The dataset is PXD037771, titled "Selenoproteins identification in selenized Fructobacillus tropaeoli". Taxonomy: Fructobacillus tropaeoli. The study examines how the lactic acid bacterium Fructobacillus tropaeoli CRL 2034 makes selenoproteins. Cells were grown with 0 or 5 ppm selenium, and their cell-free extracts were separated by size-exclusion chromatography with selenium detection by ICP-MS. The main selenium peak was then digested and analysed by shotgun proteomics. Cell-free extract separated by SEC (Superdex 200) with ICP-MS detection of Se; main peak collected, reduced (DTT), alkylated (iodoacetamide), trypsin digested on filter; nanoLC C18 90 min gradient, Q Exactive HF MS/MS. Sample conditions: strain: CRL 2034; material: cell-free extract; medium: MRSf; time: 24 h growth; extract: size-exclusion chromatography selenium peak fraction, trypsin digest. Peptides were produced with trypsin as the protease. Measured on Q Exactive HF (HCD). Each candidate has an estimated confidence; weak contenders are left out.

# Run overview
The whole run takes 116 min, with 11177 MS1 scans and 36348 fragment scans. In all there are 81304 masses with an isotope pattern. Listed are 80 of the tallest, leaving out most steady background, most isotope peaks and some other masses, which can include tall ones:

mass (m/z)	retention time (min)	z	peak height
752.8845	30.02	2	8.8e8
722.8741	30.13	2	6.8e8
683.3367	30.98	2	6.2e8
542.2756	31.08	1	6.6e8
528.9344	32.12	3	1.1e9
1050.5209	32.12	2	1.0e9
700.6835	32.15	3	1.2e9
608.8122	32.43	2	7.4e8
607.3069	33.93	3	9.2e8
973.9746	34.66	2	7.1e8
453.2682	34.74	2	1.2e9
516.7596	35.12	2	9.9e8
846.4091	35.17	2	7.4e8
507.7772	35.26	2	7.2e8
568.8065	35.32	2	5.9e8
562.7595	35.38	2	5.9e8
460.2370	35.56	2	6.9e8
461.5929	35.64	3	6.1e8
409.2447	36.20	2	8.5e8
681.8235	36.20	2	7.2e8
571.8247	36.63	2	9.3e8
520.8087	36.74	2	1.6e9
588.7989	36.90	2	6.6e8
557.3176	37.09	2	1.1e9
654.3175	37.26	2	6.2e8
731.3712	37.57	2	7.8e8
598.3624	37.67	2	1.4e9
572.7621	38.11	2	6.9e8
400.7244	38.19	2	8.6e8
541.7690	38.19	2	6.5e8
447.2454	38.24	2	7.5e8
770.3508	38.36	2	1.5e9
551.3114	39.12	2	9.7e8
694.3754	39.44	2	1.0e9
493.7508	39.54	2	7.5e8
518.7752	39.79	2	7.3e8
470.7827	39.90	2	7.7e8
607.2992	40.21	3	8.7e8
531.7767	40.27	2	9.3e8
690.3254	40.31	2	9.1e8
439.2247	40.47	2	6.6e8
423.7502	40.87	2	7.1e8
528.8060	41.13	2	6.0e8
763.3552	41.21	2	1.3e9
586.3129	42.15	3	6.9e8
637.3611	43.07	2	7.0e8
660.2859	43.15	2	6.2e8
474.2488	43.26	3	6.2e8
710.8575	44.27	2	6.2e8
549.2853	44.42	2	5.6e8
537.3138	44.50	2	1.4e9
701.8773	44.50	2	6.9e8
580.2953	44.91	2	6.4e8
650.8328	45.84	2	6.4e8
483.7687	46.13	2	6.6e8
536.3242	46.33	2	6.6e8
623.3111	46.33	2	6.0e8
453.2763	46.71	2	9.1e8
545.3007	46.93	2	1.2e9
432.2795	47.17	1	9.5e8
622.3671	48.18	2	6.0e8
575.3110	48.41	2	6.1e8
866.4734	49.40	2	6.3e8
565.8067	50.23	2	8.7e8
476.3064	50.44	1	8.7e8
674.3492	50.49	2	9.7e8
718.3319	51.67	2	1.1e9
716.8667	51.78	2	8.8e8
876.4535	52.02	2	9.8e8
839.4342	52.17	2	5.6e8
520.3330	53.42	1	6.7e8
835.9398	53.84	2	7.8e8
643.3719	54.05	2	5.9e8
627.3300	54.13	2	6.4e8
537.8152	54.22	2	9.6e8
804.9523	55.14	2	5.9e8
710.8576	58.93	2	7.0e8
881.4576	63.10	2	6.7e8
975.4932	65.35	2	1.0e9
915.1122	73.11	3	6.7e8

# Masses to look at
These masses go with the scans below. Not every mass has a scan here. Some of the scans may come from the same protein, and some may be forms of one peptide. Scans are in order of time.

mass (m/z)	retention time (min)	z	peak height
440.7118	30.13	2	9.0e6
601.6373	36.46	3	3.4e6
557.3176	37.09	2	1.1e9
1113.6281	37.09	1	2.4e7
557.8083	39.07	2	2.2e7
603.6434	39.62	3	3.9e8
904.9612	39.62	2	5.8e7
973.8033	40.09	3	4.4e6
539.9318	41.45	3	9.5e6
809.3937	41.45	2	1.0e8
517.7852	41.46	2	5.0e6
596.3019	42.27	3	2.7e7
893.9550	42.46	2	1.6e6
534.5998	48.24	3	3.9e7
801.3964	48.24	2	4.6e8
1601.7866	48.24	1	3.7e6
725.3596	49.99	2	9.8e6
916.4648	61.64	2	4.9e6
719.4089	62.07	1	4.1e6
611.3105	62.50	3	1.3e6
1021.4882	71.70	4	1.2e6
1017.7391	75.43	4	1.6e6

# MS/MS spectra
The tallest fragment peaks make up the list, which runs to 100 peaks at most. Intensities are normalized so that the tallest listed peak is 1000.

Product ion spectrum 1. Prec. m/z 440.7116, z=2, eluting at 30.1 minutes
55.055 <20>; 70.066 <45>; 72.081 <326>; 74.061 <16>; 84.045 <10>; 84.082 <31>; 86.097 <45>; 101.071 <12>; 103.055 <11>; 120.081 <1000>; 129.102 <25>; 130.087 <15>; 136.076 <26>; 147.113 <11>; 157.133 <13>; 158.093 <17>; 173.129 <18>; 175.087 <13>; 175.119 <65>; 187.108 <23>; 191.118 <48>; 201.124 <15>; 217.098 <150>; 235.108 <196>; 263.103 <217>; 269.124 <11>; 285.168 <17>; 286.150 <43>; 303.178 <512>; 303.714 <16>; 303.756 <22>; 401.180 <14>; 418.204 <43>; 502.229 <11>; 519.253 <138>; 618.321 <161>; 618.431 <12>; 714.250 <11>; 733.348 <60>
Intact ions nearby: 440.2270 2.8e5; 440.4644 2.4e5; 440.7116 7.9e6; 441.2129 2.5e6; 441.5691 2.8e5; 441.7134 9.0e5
Peak assignments: 175.119 y1 +R, 303.178 y2 +Q, 418.204 y3 +D, 519.253 y4 +T, 618.321 y5 +V, 733.348 y6 +D, 263.103 b2 +FD, 158.093 y1-NH3, 285.168 y2-H2O, 286.150 y2-NH3, 401.180 y3-NH3, 502.229 y4-NH3, 235.108 a2, 173.129 VT-CO internal, 201.124 VT internal, 72.081 V immonium, 74.061 T immonium, 84.045 Q-NH3 immonium, 101.071 Q immonium, 120.081 F immonium
First choice: FDVTDQR (99%)
Protein: Enolase (eno, A0A3F3HFR4)

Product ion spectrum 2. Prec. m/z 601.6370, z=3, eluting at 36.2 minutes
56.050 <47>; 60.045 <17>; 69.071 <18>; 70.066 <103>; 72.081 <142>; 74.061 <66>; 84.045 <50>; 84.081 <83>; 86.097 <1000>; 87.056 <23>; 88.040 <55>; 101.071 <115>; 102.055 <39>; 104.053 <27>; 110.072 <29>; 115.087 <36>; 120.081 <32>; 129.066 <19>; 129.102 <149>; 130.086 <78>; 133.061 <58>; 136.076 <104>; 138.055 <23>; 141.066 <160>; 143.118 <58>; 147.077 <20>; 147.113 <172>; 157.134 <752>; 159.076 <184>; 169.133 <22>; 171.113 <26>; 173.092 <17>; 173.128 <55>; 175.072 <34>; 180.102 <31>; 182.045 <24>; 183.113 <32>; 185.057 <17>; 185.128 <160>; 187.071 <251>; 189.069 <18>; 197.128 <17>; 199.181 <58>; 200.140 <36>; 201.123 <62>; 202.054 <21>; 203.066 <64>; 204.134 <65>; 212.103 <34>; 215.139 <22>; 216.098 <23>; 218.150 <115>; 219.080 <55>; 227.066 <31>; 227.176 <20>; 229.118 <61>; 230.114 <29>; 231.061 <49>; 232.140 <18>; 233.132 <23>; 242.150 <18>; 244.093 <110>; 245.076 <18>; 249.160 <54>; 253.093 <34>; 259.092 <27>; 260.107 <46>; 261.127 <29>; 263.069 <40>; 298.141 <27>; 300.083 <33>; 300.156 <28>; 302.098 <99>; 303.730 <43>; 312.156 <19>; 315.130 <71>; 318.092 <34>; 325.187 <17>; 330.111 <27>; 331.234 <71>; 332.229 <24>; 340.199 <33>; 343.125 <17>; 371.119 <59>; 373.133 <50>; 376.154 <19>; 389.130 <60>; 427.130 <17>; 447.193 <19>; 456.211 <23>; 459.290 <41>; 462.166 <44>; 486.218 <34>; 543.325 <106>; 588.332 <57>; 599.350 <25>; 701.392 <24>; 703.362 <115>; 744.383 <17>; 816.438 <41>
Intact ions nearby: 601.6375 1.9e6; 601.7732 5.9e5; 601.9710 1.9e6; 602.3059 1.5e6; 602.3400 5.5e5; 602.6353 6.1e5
Peak assignments: 147.113 y1 +K, 74.061 y1^2+, 204.134 y2 +G, 332.229 y3 +K, 543.325 y5 +PN, 701.392 y7 +GT, 185.128 b2 +AI, 300.156 b3 +D, 129.102 y1-H2O, 130.086 y1-NH3, 157.134 a2, 315.130 DQA internal, 340.199 PNK internal, 376.154 M(ox)ID internal, 447.193 AM(ox)ID internal, 462.166 DQAM(ox) internal, 70.066 P immonium, 84.045 Q-NH3 immonium, 84.081 K-NH3 immonium, 86.097 L/I immonium, 87.056 N immonium, 88.040 D immonium, 101.071 Q immonium, 104.053 M immonium
First choice: AIDQAM(ox)IDLDGTPNKGK (90%)
Protein: Enolase (eno, A0A3F3HFR4)

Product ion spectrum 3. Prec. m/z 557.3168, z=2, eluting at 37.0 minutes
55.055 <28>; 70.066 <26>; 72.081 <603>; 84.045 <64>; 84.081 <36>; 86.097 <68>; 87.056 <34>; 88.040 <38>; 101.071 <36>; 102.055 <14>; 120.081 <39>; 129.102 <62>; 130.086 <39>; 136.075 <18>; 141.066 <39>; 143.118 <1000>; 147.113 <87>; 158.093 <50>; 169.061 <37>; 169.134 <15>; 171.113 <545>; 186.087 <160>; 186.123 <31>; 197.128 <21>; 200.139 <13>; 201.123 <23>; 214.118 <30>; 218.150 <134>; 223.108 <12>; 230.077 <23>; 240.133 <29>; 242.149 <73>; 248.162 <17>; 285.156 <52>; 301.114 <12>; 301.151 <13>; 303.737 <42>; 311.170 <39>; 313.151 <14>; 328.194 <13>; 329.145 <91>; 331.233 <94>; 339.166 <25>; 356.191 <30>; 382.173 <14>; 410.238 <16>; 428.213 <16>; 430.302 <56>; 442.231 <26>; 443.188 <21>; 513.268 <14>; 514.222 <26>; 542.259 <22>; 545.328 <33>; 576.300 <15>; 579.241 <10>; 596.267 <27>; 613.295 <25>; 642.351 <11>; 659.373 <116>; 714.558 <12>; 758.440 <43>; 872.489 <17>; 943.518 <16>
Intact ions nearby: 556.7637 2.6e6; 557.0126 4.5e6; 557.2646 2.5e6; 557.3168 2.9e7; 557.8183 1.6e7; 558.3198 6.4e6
Peak assignments: 147.113 y1 +K, 218.150 y2 +A, 331.233 y3 +I, 430.302 y4 +V, 545.328 y5 +D, 659.373 y6 +N, 758.440 y7 +V, 872.489 y8 +N, 943.518 y9 +A, 171.113 b2 +AV, 242.149 b3 +A, 356.191 b4 +N, 129.102 y1-H2O, 130.086 y1-NH3, 200.139 y2-H2O, 201.123 y2-NH3, 642.351 y6-NH3, 339.166 b4-NH3, 143.118 a2, 158.093 AN-CO internal, 186.087 AN internal, 186.123 NV-CO internal, 214.118 NV internal, 230.077 ND internal, 285.156 VAN internal, 329.145 VND internal, 428.213 VNDV internal, 442.231 NDVI internal, 443.188 NVND internal, 72.081 V immonium, 84.081 K-NH3 immonium, 86.097 L/I immonium, 87.056 N immonium, 88.040 D immonium
First choice: AVANVNDVIAK (99%)
Protein: Enolase (eno, A0A3F3HFR4)

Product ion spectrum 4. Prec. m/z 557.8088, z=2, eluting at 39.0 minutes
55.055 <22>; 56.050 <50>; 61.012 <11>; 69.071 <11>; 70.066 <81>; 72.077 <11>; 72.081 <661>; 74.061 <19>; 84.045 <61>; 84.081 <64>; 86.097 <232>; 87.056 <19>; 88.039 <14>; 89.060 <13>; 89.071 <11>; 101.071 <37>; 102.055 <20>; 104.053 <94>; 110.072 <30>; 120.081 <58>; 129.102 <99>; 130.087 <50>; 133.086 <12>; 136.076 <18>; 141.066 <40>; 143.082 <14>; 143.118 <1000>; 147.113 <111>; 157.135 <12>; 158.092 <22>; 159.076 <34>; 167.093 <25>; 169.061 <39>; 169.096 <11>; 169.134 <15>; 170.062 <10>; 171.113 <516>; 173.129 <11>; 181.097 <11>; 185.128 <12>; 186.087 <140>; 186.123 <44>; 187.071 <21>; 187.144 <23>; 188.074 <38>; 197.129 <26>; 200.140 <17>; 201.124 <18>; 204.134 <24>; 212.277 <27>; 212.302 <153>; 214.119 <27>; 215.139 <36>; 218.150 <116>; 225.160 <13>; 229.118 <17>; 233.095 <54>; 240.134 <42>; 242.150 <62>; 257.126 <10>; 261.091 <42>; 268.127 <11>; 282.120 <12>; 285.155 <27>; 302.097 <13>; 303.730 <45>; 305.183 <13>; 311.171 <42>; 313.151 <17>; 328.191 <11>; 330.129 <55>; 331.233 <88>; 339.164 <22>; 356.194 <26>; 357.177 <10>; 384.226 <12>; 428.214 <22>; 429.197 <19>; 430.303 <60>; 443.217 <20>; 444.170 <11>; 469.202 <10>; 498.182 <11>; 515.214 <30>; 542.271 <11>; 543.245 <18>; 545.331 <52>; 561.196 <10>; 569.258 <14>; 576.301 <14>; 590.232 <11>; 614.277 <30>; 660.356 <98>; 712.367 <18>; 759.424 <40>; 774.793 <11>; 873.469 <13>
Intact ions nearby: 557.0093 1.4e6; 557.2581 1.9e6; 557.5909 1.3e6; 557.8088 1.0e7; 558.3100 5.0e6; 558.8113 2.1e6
Against scan 3, the neutral mass is about 0.98 Da heavier. Shared peaks include that scan's b2, b3, b4, y1, y2, y3, y4 and y5. Shifted by that mass: scan 3's y6 to 660.356, y7 to 759.424, y8 to 873.469.
Peak assignments: 147.113 y1 +K, 218.150 y2 +A, 331.233 y3 +I, 430.303 y4 +V, 545.331 y5 +D, 660.356 y6 +N(deam), 759.424 y7 +V, 873.469 y8 +N, 171.113 b2 +AV, 242.150 b3 +A, 356.194 b4 +N, 129.102 y1-H2O, 130.087 y1-NH3, 200.140 y2-H2O, 201.124 y2-NH3, 339.164 b4-NH3, 143.118 a2, 157.135 IA-CO internal, 158.092 AN-CO internal, 185.128 IA internal, 186.087 AN internal, 186.123 NV-CO internal, 214.119 NV internal, 285.155 VAN internal, 330.129 VN(deam)D internal, 384.226 VANV internal, 429.197 VN(deam)DV internal, 443.217 N(deam)DVI internal, 444.170 NVN(deam)D internal, 72.081 V immonium, 84.081 K-NH3 immonium, 86.097 L/I immonium, 87.056 N immonium, 88.039 D immonium
First choice: AVANVN(deam)DVIAK (99%)
Protein: Enolase (eno, A0A3F3HFR4)

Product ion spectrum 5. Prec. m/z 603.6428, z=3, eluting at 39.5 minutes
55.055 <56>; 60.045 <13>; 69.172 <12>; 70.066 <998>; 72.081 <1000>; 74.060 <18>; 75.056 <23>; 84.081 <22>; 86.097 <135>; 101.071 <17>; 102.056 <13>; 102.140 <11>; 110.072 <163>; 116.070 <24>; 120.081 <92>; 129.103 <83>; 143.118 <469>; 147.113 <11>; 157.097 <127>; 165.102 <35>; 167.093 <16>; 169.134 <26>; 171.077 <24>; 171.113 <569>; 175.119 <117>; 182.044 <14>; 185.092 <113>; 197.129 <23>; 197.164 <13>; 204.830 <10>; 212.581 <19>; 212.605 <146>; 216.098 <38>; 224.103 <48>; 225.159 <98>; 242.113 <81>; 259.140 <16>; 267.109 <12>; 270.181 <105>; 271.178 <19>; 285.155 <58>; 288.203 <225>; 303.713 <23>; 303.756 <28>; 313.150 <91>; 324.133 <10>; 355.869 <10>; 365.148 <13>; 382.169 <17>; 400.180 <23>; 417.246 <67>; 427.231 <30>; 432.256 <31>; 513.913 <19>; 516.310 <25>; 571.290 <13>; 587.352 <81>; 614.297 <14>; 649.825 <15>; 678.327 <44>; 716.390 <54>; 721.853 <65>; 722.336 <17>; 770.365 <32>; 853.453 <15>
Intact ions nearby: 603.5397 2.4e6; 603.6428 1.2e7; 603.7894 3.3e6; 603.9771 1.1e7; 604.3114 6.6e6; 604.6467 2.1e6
Peak assignments: 175.119 y1 +R, 288.203 y2 +L, 417.246 y3 +E, 516.310 y4 +V, 587.352 y5 +A, 716.390 y6 +E, 853.453 y7 +H, 427.231 y7^2+, 614.297 y11^2+, 649.825 y12^2+ +A, 678.327 y13^2+ +G, 721.853 y14^2+ +S, 770.365 y15^2+ +P, 171.113 b2 +GI, 270.181 b3 +V, 271.178 y2-NH3, 143.118 a2, 157.097 PS-CO internal, 169.134 VP-CO internal, 185.092 PS internal, 197.129 VP internal, 216.098 SGA internal, 224.103 PSG-H2O internal, 242.113 PSG internal, 267.109 EH internal, 313.150 PSGA internal, 324.133 GEH internal, 400.180 PSGAS internal, 60.045 S immonium, 70.066 P immonium, 72.081 V immonium, 74.060 T immonium, 86.097 L/I immonium, 102.056 E immonium, 110.072 H immonium
First choice: GIVPSGASTGEHEAVELR (99%)
Protein: Enolase (eno, A0A3F3HFR4)

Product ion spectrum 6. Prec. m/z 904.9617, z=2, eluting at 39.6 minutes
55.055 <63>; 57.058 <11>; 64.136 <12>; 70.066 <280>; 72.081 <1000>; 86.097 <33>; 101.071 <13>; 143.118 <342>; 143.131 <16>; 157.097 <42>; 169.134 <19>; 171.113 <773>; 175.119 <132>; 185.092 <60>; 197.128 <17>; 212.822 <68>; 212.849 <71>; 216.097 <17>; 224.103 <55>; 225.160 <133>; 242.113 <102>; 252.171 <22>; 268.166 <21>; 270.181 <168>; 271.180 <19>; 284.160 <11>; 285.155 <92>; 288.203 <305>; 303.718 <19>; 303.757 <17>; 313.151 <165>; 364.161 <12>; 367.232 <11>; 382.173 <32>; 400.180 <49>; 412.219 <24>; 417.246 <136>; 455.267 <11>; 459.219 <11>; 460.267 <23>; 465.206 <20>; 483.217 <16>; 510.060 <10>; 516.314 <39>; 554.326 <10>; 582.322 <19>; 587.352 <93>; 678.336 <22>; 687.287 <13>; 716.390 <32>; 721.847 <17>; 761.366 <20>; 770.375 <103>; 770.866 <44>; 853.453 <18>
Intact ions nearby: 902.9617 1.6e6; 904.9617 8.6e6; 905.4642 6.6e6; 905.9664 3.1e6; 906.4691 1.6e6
The same neutral mass as scan 5, at another charge and at about the same time. Recurring here: scan 5's y3, y4, y5, y6, y7, y13^2+, y14^2+ and y15^2+.
Peak assignments: 175.119 y1 +R, 288.203 y2 +L, 417.246 y3 +E, 516.314 y4 +V, 587.352 y5 +A, 716.390 y6 +E, 853.453 y7 +H, 678.336 y13^2+, 721.847 y14^2+ +S, 770.375 y15^2+ +P, 171.113 b2 +GI, 270.181 b3 +V, 367.232 b4 +P, 582.322 b7 +SGA, 761.366 b16^2+, 271.180 y2-NH3, 252.171 b3-H2O, 143.118 a2, 554.326 a7, 157.097 PS-CO internal, 169.134 VP-CO internal, 185.092 PS internal, 197.128 VP internal, 216.097 SGA internal, 224.103 PSG-H2O internal, 242.113 PSG internal, 284.160 VPS internal, 313.151 PSGA internal, 400.180 PSGAS internal, 70.066 P immonium, 72.081 V immonium, 86.097 L/I immonium
First choice: GIVPSGASTGEHEAVELR (99%)
Protein: Enolase (eno, A0A3F3HFR4)

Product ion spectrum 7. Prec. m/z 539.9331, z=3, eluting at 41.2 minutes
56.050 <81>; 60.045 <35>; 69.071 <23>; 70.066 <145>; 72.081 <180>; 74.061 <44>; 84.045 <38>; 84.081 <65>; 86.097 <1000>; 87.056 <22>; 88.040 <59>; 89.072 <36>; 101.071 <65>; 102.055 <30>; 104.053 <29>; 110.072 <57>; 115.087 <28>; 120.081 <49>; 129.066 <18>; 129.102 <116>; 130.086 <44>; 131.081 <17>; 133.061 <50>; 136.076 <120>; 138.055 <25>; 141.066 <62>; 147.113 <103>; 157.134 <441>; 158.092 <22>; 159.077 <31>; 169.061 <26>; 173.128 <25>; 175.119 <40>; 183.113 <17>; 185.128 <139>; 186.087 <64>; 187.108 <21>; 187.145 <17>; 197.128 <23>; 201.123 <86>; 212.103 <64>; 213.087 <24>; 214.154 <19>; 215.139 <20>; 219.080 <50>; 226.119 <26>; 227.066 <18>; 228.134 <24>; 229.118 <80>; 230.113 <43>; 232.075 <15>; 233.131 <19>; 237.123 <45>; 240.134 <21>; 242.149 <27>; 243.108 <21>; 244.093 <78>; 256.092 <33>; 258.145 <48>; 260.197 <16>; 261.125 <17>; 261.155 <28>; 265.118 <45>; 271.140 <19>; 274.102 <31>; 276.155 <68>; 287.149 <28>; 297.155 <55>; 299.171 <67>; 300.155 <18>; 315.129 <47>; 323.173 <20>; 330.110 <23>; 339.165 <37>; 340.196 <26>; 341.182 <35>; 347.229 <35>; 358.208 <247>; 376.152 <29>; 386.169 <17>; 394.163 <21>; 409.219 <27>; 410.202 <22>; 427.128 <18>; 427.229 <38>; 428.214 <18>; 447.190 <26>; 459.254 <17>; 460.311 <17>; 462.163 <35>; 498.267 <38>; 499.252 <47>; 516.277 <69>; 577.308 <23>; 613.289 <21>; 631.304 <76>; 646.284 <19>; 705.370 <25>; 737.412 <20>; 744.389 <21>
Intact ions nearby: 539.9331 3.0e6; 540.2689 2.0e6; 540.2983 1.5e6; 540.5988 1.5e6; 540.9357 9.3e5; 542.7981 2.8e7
Against scan 2, this peptide measures about 185.11 Da lighter. The peaks in common include scan 2's b2, b3, y1 and y1^2+. Shifted by that mass: scan 2's y5 to 358.208 (y3 here), y7 to 516.277 (y5 here).
Peak assignments: 147.113 y1 +K, 74.061 y1^2+, 261.155 y2 +N, 131.081 y2^2+, 358.208 y3 +P, 459.254 y4 +T, 516.277 y5 +G, 631.304 y6 +D, 744.389 y7 +L, 185.128 b2 +AI, 300.155 b3 +D, 428.214 b4 +Q, 499.252 b5 +A, 646.284 b6 +M(ox), 129.102 y1-H2O, 130.086 y1-NH3, 340.196 y3-H2O, 341.182 y3-NH3, 498.267 y5-H2O, 613.289 y6-H2O, 410.202 b4-H2O, 157.134 a2, 141.066 GT-H2O internal, 159.077 GT internal, 201.123 ID-CO internal, 212.103 PN internal, 219.080 AM(ox) internal, 229.118 ID internal, 233.131 M(ox)I-CO internal, 244.093 DQ internal, 256.092 DGT-H2O internal, 261.125 M(ox)I internal, 274.102 DGT internal, 315.129 DQA internal, 376.152 M(ox)ID internal, 447.190 AM(ox)ID internal, 462.163 DQAM(ox) internal, 70.066 P immonium, 84.045 Q-NH3 immonium, 84.081 K-NH3 immonium, 86.097 L/I immonium, 87.056 N immonium, 88.040 D immonium, 101.071 Q immonium, 104.053 M immonium
First choice: AIDQAM(ox)IDLDGTPNK (99%)
Protein: Enolase (eno, A0A3F3HFR4)

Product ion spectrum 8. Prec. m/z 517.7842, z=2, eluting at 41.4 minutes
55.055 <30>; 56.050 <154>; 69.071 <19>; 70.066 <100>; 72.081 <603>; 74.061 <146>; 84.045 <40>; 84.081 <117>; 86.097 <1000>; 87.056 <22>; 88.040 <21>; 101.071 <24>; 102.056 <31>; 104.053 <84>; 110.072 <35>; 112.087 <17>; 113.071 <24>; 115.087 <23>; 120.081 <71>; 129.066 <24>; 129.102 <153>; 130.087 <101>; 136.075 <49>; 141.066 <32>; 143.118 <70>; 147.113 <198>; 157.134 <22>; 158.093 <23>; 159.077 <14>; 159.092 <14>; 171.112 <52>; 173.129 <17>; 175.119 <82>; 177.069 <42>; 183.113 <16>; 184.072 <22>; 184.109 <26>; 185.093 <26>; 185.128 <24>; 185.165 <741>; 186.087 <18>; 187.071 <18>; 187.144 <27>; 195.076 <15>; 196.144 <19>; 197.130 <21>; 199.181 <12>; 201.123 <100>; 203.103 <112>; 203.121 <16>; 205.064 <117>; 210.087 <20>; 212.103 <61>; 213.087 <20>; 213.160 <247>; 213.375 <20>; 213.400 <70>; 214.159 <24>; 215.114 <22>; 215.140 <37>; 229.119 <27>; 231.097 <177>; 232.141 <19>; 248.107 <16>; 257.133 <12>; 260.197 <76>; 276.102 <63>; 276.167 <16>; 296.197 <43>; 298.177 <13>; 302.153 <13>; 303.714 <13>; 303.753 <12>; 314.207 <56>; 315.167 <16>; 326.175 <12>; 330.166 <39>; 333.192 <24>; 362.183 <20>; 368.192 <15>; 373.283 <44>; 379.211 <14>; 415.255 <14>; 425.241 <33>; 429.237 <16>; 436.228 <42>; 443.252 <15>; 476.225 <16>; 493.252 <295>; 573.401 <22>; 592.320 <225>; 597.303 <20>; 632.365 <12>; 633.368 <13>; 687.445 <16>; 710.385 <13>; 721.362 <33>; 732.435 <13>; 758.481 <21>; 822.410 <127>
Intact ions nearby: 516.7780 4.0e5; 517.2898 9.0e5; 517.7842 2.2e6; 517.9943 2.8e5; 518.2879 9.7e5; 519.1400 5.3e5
Peak assignments: 175.119 y1 +R, 232.141 y2 +G, 379.211 y3 +F, 436.228 y4 +G, 493.252 y5 +G, 592.320 y6 +V, 721.362 y7 +E, 822.410 y8 +T, 213.160 b2 +VI, 314.207 b3 +T, 443.252 b4 +E, 158.093 y1-NH3, 215.114 y2-NH3, 362.183 y3-NH3, 476.225 y5-NH3, 296.197 b3-H2O, 425.241 b4-H2O, 185.165 a2, 415.255 a4, 187.144 IT-CO internal, 197.130 IT-H2O internal, 201.123 EV-CO internal, 203.103 TE-CO internal, 213.087 TE-H2O internal, 215.140 IT internal, 229.119 EV internal, 231.097 TE internal, 330.166 TEV internal, 72.081 V immonium, 74.061 T immonium, 84.045 E-H2O immonium, 86.097 L/I immonium, 102.056 E immonium, 112.087 R-NH3 immonium, 120.081 F immonium
First choice: VITEVGGFGR (99%)
Protein: Enolase (eno, A0A3F3HFR4)

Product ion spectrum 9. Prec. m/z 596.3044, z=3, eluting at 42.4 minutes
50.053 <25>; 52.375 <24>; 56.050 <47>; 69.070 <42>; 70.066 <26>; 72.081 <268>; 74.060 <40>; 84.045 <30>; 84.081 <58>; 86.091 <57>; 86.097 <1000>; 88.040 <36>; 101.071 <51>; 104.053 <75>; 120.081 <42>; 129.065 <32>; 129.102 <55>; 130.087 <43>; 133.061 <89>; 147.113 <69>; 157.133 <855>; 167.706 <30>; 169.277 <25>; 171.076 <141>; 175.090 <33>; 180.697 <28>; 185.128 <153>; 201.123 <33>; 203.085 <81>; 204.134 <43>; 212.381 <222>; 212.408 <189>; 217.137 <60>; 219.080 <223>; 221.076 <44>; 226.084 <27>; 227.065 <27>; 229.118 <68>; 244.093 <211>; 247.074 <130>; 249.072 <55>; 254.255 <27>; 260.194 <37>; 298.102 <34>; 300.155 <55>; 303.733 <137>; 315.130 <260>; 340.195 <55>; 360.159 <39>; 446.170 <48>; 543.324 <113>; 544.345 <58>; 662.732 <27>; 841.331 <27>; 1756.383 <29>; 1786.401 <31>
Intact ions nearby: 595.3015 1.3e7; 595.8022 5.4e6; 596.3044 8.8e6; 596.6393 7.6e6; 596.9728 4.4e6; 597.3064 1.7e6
Compared with scan 2, the neutral mass is about 16.00 Da lighter. Shared peaks include scan 2's b2, b3, y1, y1^2+, y2 and y5.
Peak assignments: 147.113 y1 +K, 74.060 y1^2+, 204.134 y2 +G, 543.324 y5 +PNK, 185.128 b2 +AI, 300.155 b3 +D, 129.102 y1-H2O, 130.087 y1-NH3, 157.133 a2, 175.090 AM-CO internal, 201.123 ID-CO internal, 203.085 AM internal, 229.118 ID internal, 244.093 DQ internal, 315.130 DQA internal, 340.195 PNK internal, 360.159 MID internal, 446.170 DQAM internal, 70.066 P immonium, 84.045 Q-NH3 immonium, 84.081 K-NH3 immonium, 86.097 L/I immonium, 88.040 D immonium, 101.071 Q immonium, 104.053 M immonium
First choice: AIDQAMIDLDGTPNKGK (90%)
Protein: Enolase (eno, A0A3F3HFR4)

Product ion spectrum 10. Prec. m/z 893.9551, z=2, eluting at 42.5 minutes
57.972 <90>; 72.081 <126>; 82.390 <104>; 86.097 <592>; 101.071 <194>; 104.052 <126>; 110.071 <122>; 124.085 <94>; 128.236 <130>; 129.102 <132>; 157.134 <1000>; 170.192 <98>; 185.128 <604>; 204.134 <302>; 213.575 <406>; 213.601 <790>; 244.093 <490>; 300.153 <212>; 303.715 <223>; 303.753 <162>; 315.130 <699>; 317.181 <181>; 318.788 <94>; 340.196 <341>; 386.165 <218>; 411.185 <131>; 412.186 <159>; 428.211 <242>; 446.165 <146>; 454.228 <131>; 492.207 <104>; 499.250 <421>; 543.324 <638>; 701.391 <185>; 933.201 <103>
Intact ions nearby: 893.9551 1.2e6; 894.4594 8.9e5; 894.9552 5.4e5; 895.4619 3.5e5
The same neutral mass as scan 9, at another charge and at about the same time. Shared peaks include scan 9's b2, b3, y2 and y5.
Peak assignments: 204.134 y2 +GK, 543.324 y5 +PNK, 701.391 y7 +GT, 185.128 b2 +AI, 300.153 b3 +D, 428.211 b4 +Q, 499.250 b5 +A, 129.102 y1-H2O, 411.185 b4-NH3, 157.134 a2, 244.093 DQ internal, 315.130 DQA internal, 340.196 PNK internal, 86.097 L/I immonium, 101.071 Q immonium, 104.052 M immonium
First choice: AIDQAMIDLDGTPNKGK (90%)
Protein: Enolase (eno, A0A3F3HFR4)

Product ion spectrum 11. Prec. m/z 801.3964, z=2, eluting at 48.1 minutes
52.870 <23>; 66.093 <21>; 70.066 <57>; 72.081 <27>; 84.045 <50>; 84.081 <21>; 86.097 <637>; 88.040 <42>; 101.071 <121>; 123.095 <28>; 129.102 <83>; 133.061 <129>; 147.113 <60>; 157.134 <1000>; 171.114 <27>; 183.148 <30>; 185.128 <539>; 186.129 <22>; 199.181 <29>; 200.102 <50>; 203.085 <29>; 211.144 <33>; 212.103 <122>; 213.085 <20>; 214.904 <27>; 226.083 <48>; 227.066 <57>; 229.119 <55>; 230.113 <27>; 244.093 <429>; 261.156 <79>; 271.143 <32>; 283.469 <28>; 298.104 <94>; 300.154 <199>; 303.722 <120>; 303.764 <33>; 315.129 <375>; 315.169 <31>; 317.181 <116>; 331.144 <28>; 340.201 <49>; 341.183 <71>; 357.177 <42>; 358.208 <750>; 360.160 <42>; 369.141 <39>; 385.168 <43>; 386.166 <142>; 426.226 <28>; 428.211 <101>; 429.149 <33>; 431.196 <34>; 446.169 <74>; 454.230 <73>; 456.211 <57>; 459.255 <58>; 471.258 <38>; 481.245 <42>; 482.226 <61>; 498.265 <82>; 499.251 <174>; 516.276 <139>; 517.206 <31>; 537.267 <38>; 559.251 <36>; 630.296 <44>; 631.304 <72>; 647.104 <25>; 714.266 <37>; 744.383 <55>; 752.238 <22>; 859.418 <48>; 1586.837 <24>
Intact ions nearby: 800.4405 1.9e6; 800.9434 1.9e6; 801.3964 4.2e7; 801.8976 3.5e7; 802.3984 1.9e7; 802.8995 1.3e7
Against scan 7, this peptide measures about 16.00 Da lighter. Recurring here: that scan's b5, y1, y2, y3, y4, y5, y6 and y7. Shifted by that mass: that scan's b6 to 630.296.
Peak assignments: 147.113 y1 +K, 261.156 y2 +N, 358.208 y3 +P, 459.255 y4 +T, 516.276 y5 +G, 631.304 y6 +D, 744.383 y7 +L, 859.418 y8 +D, 185.128 b2 +AI, 300.154 b3 +D, 428.211 b4 +Q, 499.251 b5 +A, 630.296 b6 +M, 129.102 y1-H2O, 340.201 y3-H2O, 341.183 y3-NH3, 498.265 y5-H2O, 481.245 b5-H2O, 482.226 b5-NH3, 157.134 a2, 471.258 a5, 200.102 QA internal, 203.085 AM internal, 212.103 PN internal, 229.119 ID internal, 244.093 DQ internal, 315.129 DQA internal, 331.144 QAM internal, 357.177 IDQ internal, 360.160 MID internal, 431.196 AMID internal, 446.169 DQAM internal, 70.066 P immonium, 84.045 Q-NH3 immonium, 84.081 K-NH3 immonium, 86.097 L/I immonium, 88.040 D immonium, 101.071 Q immonium
First choice: AIDQAMIDLDGTPNK (99%)
Protein: Enolase (eno, A0A3F3HFR4)

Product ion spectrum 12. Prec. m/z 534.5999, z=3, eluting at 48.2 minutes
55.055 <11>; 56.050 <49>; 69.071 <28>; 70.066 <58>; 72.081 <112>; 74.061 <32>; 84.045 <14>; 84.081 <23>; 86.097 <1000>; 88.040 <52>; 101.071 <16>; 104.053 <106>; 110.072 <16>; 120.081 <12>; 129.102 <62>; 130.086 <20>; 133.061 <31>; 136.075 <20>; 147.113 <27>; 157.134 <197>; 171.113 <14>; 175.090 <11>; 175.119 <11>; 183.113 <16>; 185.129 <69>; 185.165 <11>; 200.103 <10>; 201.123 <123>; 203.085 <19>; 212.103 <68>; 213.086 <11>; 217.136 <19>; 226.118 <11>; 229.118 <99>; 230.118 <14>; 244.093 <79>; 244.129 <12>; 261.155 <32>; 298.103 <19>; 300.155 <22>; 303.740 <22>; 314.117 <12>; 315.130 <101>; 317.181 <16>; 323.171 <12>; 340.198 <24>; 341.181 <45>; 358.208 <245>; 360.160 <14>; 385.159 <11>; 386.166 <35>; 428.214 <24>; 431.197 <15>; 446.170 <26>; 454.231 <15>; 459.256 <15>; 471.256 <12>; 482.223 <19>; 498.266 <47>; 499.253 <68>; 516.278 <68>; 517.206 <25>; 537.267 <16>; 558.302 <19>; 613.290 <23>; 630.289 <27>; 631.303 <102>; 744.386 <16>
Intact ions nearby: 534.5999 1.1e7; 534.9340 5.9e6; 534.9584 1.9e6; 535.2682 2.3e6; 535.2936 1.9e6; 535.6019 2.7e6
Same neutral mass as scan 11, at another charge and at about the same time. The peaks in common include that scan's b6, y1, y2, y3, y4, y5, y6 and y7.
Peak assignments: 147.113 y1 +K, 74.061 y1^2+, 261.155 y2 +N, 358.208 y3 +P, 459.256 y4 +T, 516.278 y5 +G, 631.303 y6 +D, 744.386 y7 +L, 185.129 b2 +AI, 300.155 b3 +D, 428.214 b4 +Q, 499.253 b5 +A, 630.289 b6 +M, 129.102 y1-H2O, 130.086 y1-NH3, 244.129 y2-NH3, 340.198 y3-H2O, 341.181 y3-NH3, 498.266 y5-H2O, 613.290 y6-H2O, 482.223 b5-NH3, 157.134 a2, 471.256 a5, 175.090 AM-CO internal, 200.103 QA internal, 201.123 ID-CO internal, 203.085 AM internal, 212.103 PN internal, 229.118 ID internal, 244.093 DQ internal, 315.130 DQA internal, 360.160 MID internal, 431.197 AMID internal, 446.170 DQAM internal, 70.066 P immonium, 84.045 Q-NH3 immonium, 84.081 K-NH3 immonium, 86.097 L/I immonium, 88.040 D immonium, 101.071 Q immonium, 104.053 M immonium
First choice: AIDQAMIDLDGTPNK (99%)
Protein: Enolase (eno, A0A3F3HFR4)

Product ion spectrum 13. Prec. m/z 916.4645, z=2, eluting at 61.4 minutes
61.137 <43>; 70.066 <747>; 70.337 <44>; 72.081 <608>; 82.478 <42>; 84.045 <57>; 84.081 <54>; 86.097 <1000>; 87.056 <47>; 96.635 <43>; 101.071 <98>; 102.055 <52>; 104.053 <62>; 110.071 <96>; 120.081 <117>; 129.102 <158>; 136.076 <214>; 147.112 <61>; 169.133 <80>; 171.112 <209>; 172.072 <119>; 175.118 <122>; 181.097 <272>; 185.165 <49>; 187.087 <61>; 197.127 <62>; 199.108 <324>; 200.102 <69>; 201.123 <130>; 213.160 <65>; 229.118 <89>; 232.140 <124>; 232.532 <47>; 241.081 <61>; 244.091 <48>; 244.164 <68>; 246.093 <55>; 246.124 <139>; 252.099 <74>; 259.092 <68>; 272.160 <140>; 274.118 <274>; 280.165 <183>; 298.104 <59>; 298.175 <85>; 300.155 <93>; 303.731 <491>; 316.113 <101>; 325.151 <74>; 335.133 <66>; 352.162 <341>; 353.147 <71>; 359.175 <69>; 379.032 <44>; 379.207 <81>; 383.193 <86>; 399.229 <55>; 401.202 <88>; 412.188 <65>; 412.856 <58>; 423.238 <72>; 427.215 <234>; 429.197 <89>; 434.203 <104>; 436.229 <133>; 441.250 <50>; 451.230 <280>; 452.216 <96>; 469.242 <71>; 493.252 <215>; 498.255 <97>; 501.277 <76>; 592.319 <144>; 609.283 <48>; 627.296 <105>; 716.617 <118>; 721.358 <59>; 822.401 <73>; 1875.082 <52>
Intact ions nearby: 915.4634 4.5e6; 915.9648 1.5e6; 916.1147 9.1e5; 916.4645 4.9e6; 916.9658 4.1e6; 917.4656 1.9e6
Against scan 8, this peptide measures about 797.36 Da heavier. The peaks in common include scan 8's y1, y2, y3, y4, y5, y6, y7 and y8.
Peak assignments: 175.118 y1 +R, 232.140 y2 +G, 379.207 y3 +F, 436.229 y4 +G, 493.252 y5 +G, 592.319 y6 +V, 721.358 y7 +E, 822.401 y8 +T, 172.072 b2 +GN, 469.242 b5 +PTV, 252.099 b3-NH3, 352.162 b4-H2O, 353.147 b4-NH3, 451.230 b5-H2O, 452.216 b5-NH3, 171.112 PT-CO internal, 181.097 PT-H2O internal, 185.165 VI-CO internal, 199.108 PT internal, 201.123 TV internal, 213.160 VI internal, 229.118 VE internal, 280.165 PTV-H2O internal, 298.175 PTV internal, 300.155 VEA internal, 401.202 TVEA internal, 427.215 PTVE internal, 429.197 VEAE internal, 498.255 PTVEA internal, 627.296 PTVEAE internal, 70.066 P immonium, 72.081 V immonium, 84.045 E-H2O immonium, 86.097 L/I immonium, 87.056 N immonium, 102.055 E immonium, 120.081 F immonium
First choice: GNPTVEAEVITEVGGFGR (99%)
Protein: Enolase (eno, A0A3F3HFR4)

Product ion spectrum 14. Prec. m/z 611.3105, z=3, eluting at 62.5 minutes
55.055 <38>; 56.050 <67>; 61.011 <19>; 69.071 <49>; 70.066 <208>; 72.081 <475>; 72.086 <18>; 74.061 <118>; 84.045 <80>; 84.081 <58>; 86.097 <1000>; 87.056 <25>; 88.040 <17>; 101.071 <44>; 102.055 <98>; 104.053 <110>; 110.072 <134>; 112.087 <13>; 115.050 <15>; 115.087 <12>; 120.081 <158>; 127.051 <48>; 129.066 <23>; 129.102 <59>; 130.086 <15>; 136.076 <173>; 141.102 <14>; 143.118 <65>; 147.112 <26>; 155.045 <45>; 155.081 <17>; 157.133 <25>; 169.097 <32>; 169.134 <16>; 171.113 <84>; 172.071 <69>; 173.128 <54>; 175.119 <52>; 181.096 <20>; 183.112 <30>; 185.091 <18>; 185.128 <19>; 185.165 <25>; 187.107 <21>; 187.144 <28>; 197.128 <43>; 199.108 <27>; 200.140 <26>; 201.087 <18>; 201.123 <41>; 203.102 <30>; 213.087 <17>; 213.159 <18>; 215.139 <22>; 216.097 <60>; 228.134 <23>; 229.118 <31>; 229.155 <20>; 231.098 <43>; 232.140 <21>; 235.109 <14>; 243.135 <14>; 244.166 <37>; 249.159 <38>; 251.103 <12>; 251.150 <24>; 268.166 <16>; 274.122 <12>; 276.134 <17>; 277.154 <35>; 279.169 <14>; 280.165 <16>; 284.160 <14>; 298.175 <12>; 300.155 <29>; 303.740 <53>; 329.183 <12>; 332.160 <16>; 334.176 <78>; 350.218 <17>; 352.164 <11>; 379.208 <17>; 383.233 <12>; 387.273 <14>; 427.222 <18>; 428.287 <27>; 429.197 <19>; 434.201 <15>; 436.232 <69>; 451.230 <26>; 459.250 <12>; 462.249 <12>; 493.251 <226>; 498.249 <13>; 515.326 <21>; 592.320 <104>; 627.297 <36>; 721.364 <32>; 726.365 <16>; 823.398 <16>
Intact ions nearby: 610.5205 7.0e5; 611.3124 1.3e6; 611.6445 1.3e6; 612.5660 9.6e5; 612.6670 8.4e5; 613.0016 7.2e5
The same neutral mass as scan 13, at another charge. The peaks in common include that scan's b2, y1, y2, y3, y4, y5, y6 and y7.
Peak assignments: 175.119 y1 +R, 232.140 y2 +G, 379.208 y3 +F, 436.232 y4 +G, 493.251 y5 +G, 592.320 y6 +V, 721.364 y7 +E, 172.071 b2 +GN, 459.250 y9-H2O^2+, 155.045 b2-NH3, 352.164 b4-H2O, 451.230 b5-H2O, 115.050 GG internal, 171.113 PT-CO internal, 173.128 TV-CO internal, 181.096 PT-H2O internal, 183.112 TV-H2O internal, 185.165 VI-CO internal, 187.144 IT-CO internal, 197.128 IT-H2O internal, 199.108 PT internal, 201.087 EA internal, 201.123 TV internal, 203.102 TE-CO internal, 213.087 TE-H2O internal, 213.159 VI internal, 215.139 IT internal, 229.118 VE internal, 231.098 TE internal, 280.165 PTV-H2O internal, 298.175 PTV internal, 300.155 VEA internal, 429.197 VEAE internal, 627.297 PTVEAE internal, 70.066 P immonium, 72.081 V immonium, 74.061 T immonium, 84.045 E-H2O immonium, 86.097 L/I immonium, 87.056 N immonium, 102.055 E immonium, 112.087 R-NH3 immonium, 120.081 F immonium
First choice: GNPTVEAEVITEVGGFGR (90%)
Protein: Enolase (eno, A0A3F3HFR4)

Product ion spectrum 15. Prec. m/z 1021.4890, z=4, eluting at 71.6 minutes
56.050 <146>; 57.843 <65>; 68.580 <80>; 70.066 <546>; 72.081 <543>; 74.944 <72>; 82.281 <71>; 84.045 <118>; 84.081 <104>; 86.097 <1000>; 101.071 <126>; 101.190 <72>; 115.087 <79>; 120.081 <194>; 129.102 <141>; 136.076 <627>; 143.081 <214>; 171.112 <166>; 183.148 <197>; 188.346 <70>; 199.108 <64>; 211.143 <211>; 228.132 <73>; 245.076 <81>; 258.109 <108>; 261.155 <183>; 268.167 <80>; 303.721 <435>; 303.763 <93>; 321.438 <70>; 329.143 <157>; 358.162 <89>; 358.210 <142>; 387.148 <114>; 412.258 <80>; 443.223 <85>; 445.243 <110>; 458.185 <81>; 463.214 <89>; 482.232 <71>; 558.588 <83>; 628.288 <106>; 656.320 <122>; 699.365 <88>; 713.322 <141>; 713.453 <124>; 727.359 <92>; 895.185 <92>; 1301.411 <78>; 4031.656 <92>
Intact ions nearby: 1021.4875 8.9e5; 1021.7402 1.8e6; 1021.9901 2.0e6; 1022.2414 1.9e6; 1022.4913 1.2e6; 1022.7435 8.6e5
Peak assignments: 261.155 y2 +NK, 463.214 y4 +SD, 143.081 b2 +AA, 329.143 b4 +AD, 458.185 b5 +E, 628.288 b7 +LG, 727.359 b8 +V, 129.102 y1-H2O, 115.087 a2, 699.365 a8, 171.112 LG internal, 183.148 PL-CO internal, 199.108 PT internal, 211.143 PL internal, 228.132 IN internal, 245.076 DE internal, 258.109 AAD internal, 358.210 PLF internal, 387.148 AADE internal, 445.243 PLFS internal, 70.066 P immonium, 72.081 V immonium, 84.045 E-H2O immonium, 84.081 K-NH3 immonium, 86.097 L/I immonium, 120.081 F immonium, 136.076 Y immonium
First choice: AAADELGVPLFSYIGGMNSYVLPTPM(ox)M(ox)NVINGGAHSDNK (25%) / AAADELGVPLFSYIGGM(ox)NSYVLPTPM(ox)MNVINGGAHSDNK (20%) / AAADELGVPLFSYIGGM(ox)NSYVLPTPMM(ox)NVINGGAHSDNK (15%)
Protein: Enolase (eno, A0A3F3HFR4), if the peptide is right

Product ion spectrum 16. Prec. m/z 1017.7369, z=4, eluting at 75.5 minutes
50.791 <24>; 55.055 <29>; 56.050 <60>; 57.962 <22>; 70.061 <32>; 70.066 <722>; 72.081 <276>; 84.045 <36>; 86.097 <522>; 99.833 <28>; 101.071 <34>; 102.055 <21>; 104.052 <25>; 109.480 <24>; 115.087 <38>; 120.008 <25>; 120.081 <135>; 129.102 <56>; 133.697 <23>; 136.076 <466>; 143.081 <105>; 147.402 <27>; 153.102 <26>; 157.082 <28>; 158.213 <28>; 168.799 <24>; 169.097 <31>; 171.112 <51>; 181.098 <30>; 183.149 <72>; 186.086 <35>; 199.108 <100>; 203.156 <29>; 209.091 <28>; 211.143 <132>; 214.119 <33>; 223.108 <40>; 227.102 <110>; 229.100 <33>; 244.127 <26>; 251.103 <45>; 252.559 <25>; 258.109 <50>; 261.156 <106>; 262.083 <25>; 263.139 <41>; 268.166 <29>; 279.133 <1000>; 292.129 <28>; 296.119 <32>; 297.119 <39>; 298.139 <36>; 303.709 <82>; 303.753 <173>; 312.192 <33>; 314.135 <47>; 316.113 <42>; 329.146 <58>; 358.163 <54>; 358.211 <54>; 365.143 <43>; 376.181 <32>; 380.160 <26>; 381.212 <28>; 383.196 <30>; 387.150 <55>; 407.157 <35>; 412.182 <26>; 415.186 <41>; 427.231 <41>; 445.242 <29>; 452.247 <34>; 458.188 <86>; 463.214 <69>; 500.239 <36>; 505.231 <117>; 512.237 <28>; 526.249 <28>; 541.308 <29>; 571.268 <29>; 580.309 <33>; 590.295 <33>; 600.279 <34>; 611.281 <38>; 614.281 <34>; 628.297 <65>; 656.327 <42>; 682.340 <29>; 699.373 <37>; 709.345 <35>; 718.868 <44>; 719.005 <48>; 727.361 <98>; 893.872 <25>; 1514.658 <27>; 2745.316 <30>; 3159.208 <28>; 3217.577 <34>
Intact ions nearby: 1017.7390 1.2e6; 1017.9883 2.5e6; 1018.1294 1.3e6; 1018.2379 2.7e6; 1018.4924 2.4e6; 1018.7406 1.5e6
Peak assignments: 261.156 y2 +NK, 376.181 y3 +D, 463.214 y4 +S, 600.279 y5 +H, 143.081 b2 +AA, 214.119 b3 +A, 329.146 b4 +D, 458.188 b5 +E, 571.268 b6 +L, 628.297 b7 +G, 727.361 b8 +V, 129.102 y1-H2O, 244.127 y2-NH3, 223.108 y4-H2O^2+, 292.129 y5-NH3^2+, 709.345 b8-H2O, 115.087 a2, 171.112 LG internal, 181.098 PT-H2O internal, 183.149 PL-CO internal, 186.086 GGA internal, 199.108 PT internal, 211.143 PL internal, 229.100 PM internal, 251.103 SY internal, 258.109 AAD internal, 262.083 M(ox)N internal, 263.139 YV internal, 312.192 LPT internal, 316.113 ADE internal, 358.163 DEL internal, 358.211 PLF internal, 365.143 NSY internal, 387.150 AADE internal, 445.242 PLFS internal, 70.066 P immonium, 72.081 V immonium, 84.045 E-H2O immonium, 86.097 L/I immonium, 102.055 E immonium, 104.052 M immonium, 120.081 F immonium, 136.076 Y immonium
First choice: AAADELGVPLFSYIGGM(ox)NSYVLPTPMMNVIN(deam)GGAHSDNK (35%) / AAADELGVPLFSYIGGMNSYVLPTPM(ox)MNVINGGAHSDNK via the M+1 peak (15%) / AAADELGVPLFSYIGGMNSYVLPTPMM(ox)NVINGGAHSDNK via the M+1 peak (15%) / AAADELGVPLFSYIGGM(ox)N(deam)SYVLPTPMMNVINGGAHSDNK (10%)
Protein: Enolase (eno, A0A3F3HFR4), if the peptide is right

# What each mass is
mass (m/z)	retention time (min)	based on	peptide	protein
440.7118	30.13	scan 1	FDVTDQR	eno
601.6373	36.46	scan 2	AIDQAM(ox)IDLDGTPNKGK	eno
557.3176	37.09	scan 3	AVANVNDVIAK	eno
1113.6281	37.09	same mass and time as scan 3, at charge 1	AVANVNDVIAK	eno
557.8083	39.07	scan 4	AVANVN(deam)DVIAK	eno
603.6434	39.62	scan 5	GIVPSGASTGEHEAVELR	eno
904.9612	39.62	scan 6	GIVPSGASTGEHEAVELR	eno
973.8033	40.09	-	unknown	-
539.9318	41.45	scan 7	AIDQAM(ox)IDLDGTPNK	eno
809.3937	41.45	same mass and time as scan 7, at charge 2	AIDQAM(ox)IDLDGTPNK	eno
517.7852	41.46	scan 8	VITEVGGFGR	eno
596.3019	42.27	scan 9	AIDQAMIDLDGTPNKGK	eno
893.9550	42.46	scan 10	AIDQAMIDLDGTPNKGK	eno
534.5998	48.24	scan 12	AIDQAMIDLDGTPNK	eno
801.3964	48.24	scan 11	AIDQAMIDLDGTPNK	eno
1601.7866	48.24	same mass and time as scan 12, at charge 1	AIDQAMIDLDGTPNK	eno
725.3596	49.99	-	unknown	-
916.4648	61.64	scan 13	GNPTVEAEVITEVGGFGR	eno
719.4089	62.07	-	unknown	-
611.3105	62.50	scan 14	GNPTVEAEVITEVGGFGR	eno
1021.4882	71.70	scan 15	AAADELGVPLFSYIGGMNSYVLPTPM(ox)M(ox)NVINGGAHSDNK (only a guess)	eno, if the peptide is right
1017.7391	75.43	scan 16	AAADELGVPLFSYIGGM(ox)NSYVLPTPMMNVIN(deam)GGAHSDNK (only a guess)	eno, if the peptide is right

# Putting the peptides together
- Scans 1, 2, 3, 4, 5, 6, 7, 8, 9, 10, 11, 12, 13 and 14: 7 peptides of Enolase (eno, A0A3F3HFR4). These scans cover residues 17-52, 67-77 and 83-106 of its 441 residues. Scans 15 and 16 may belong here too.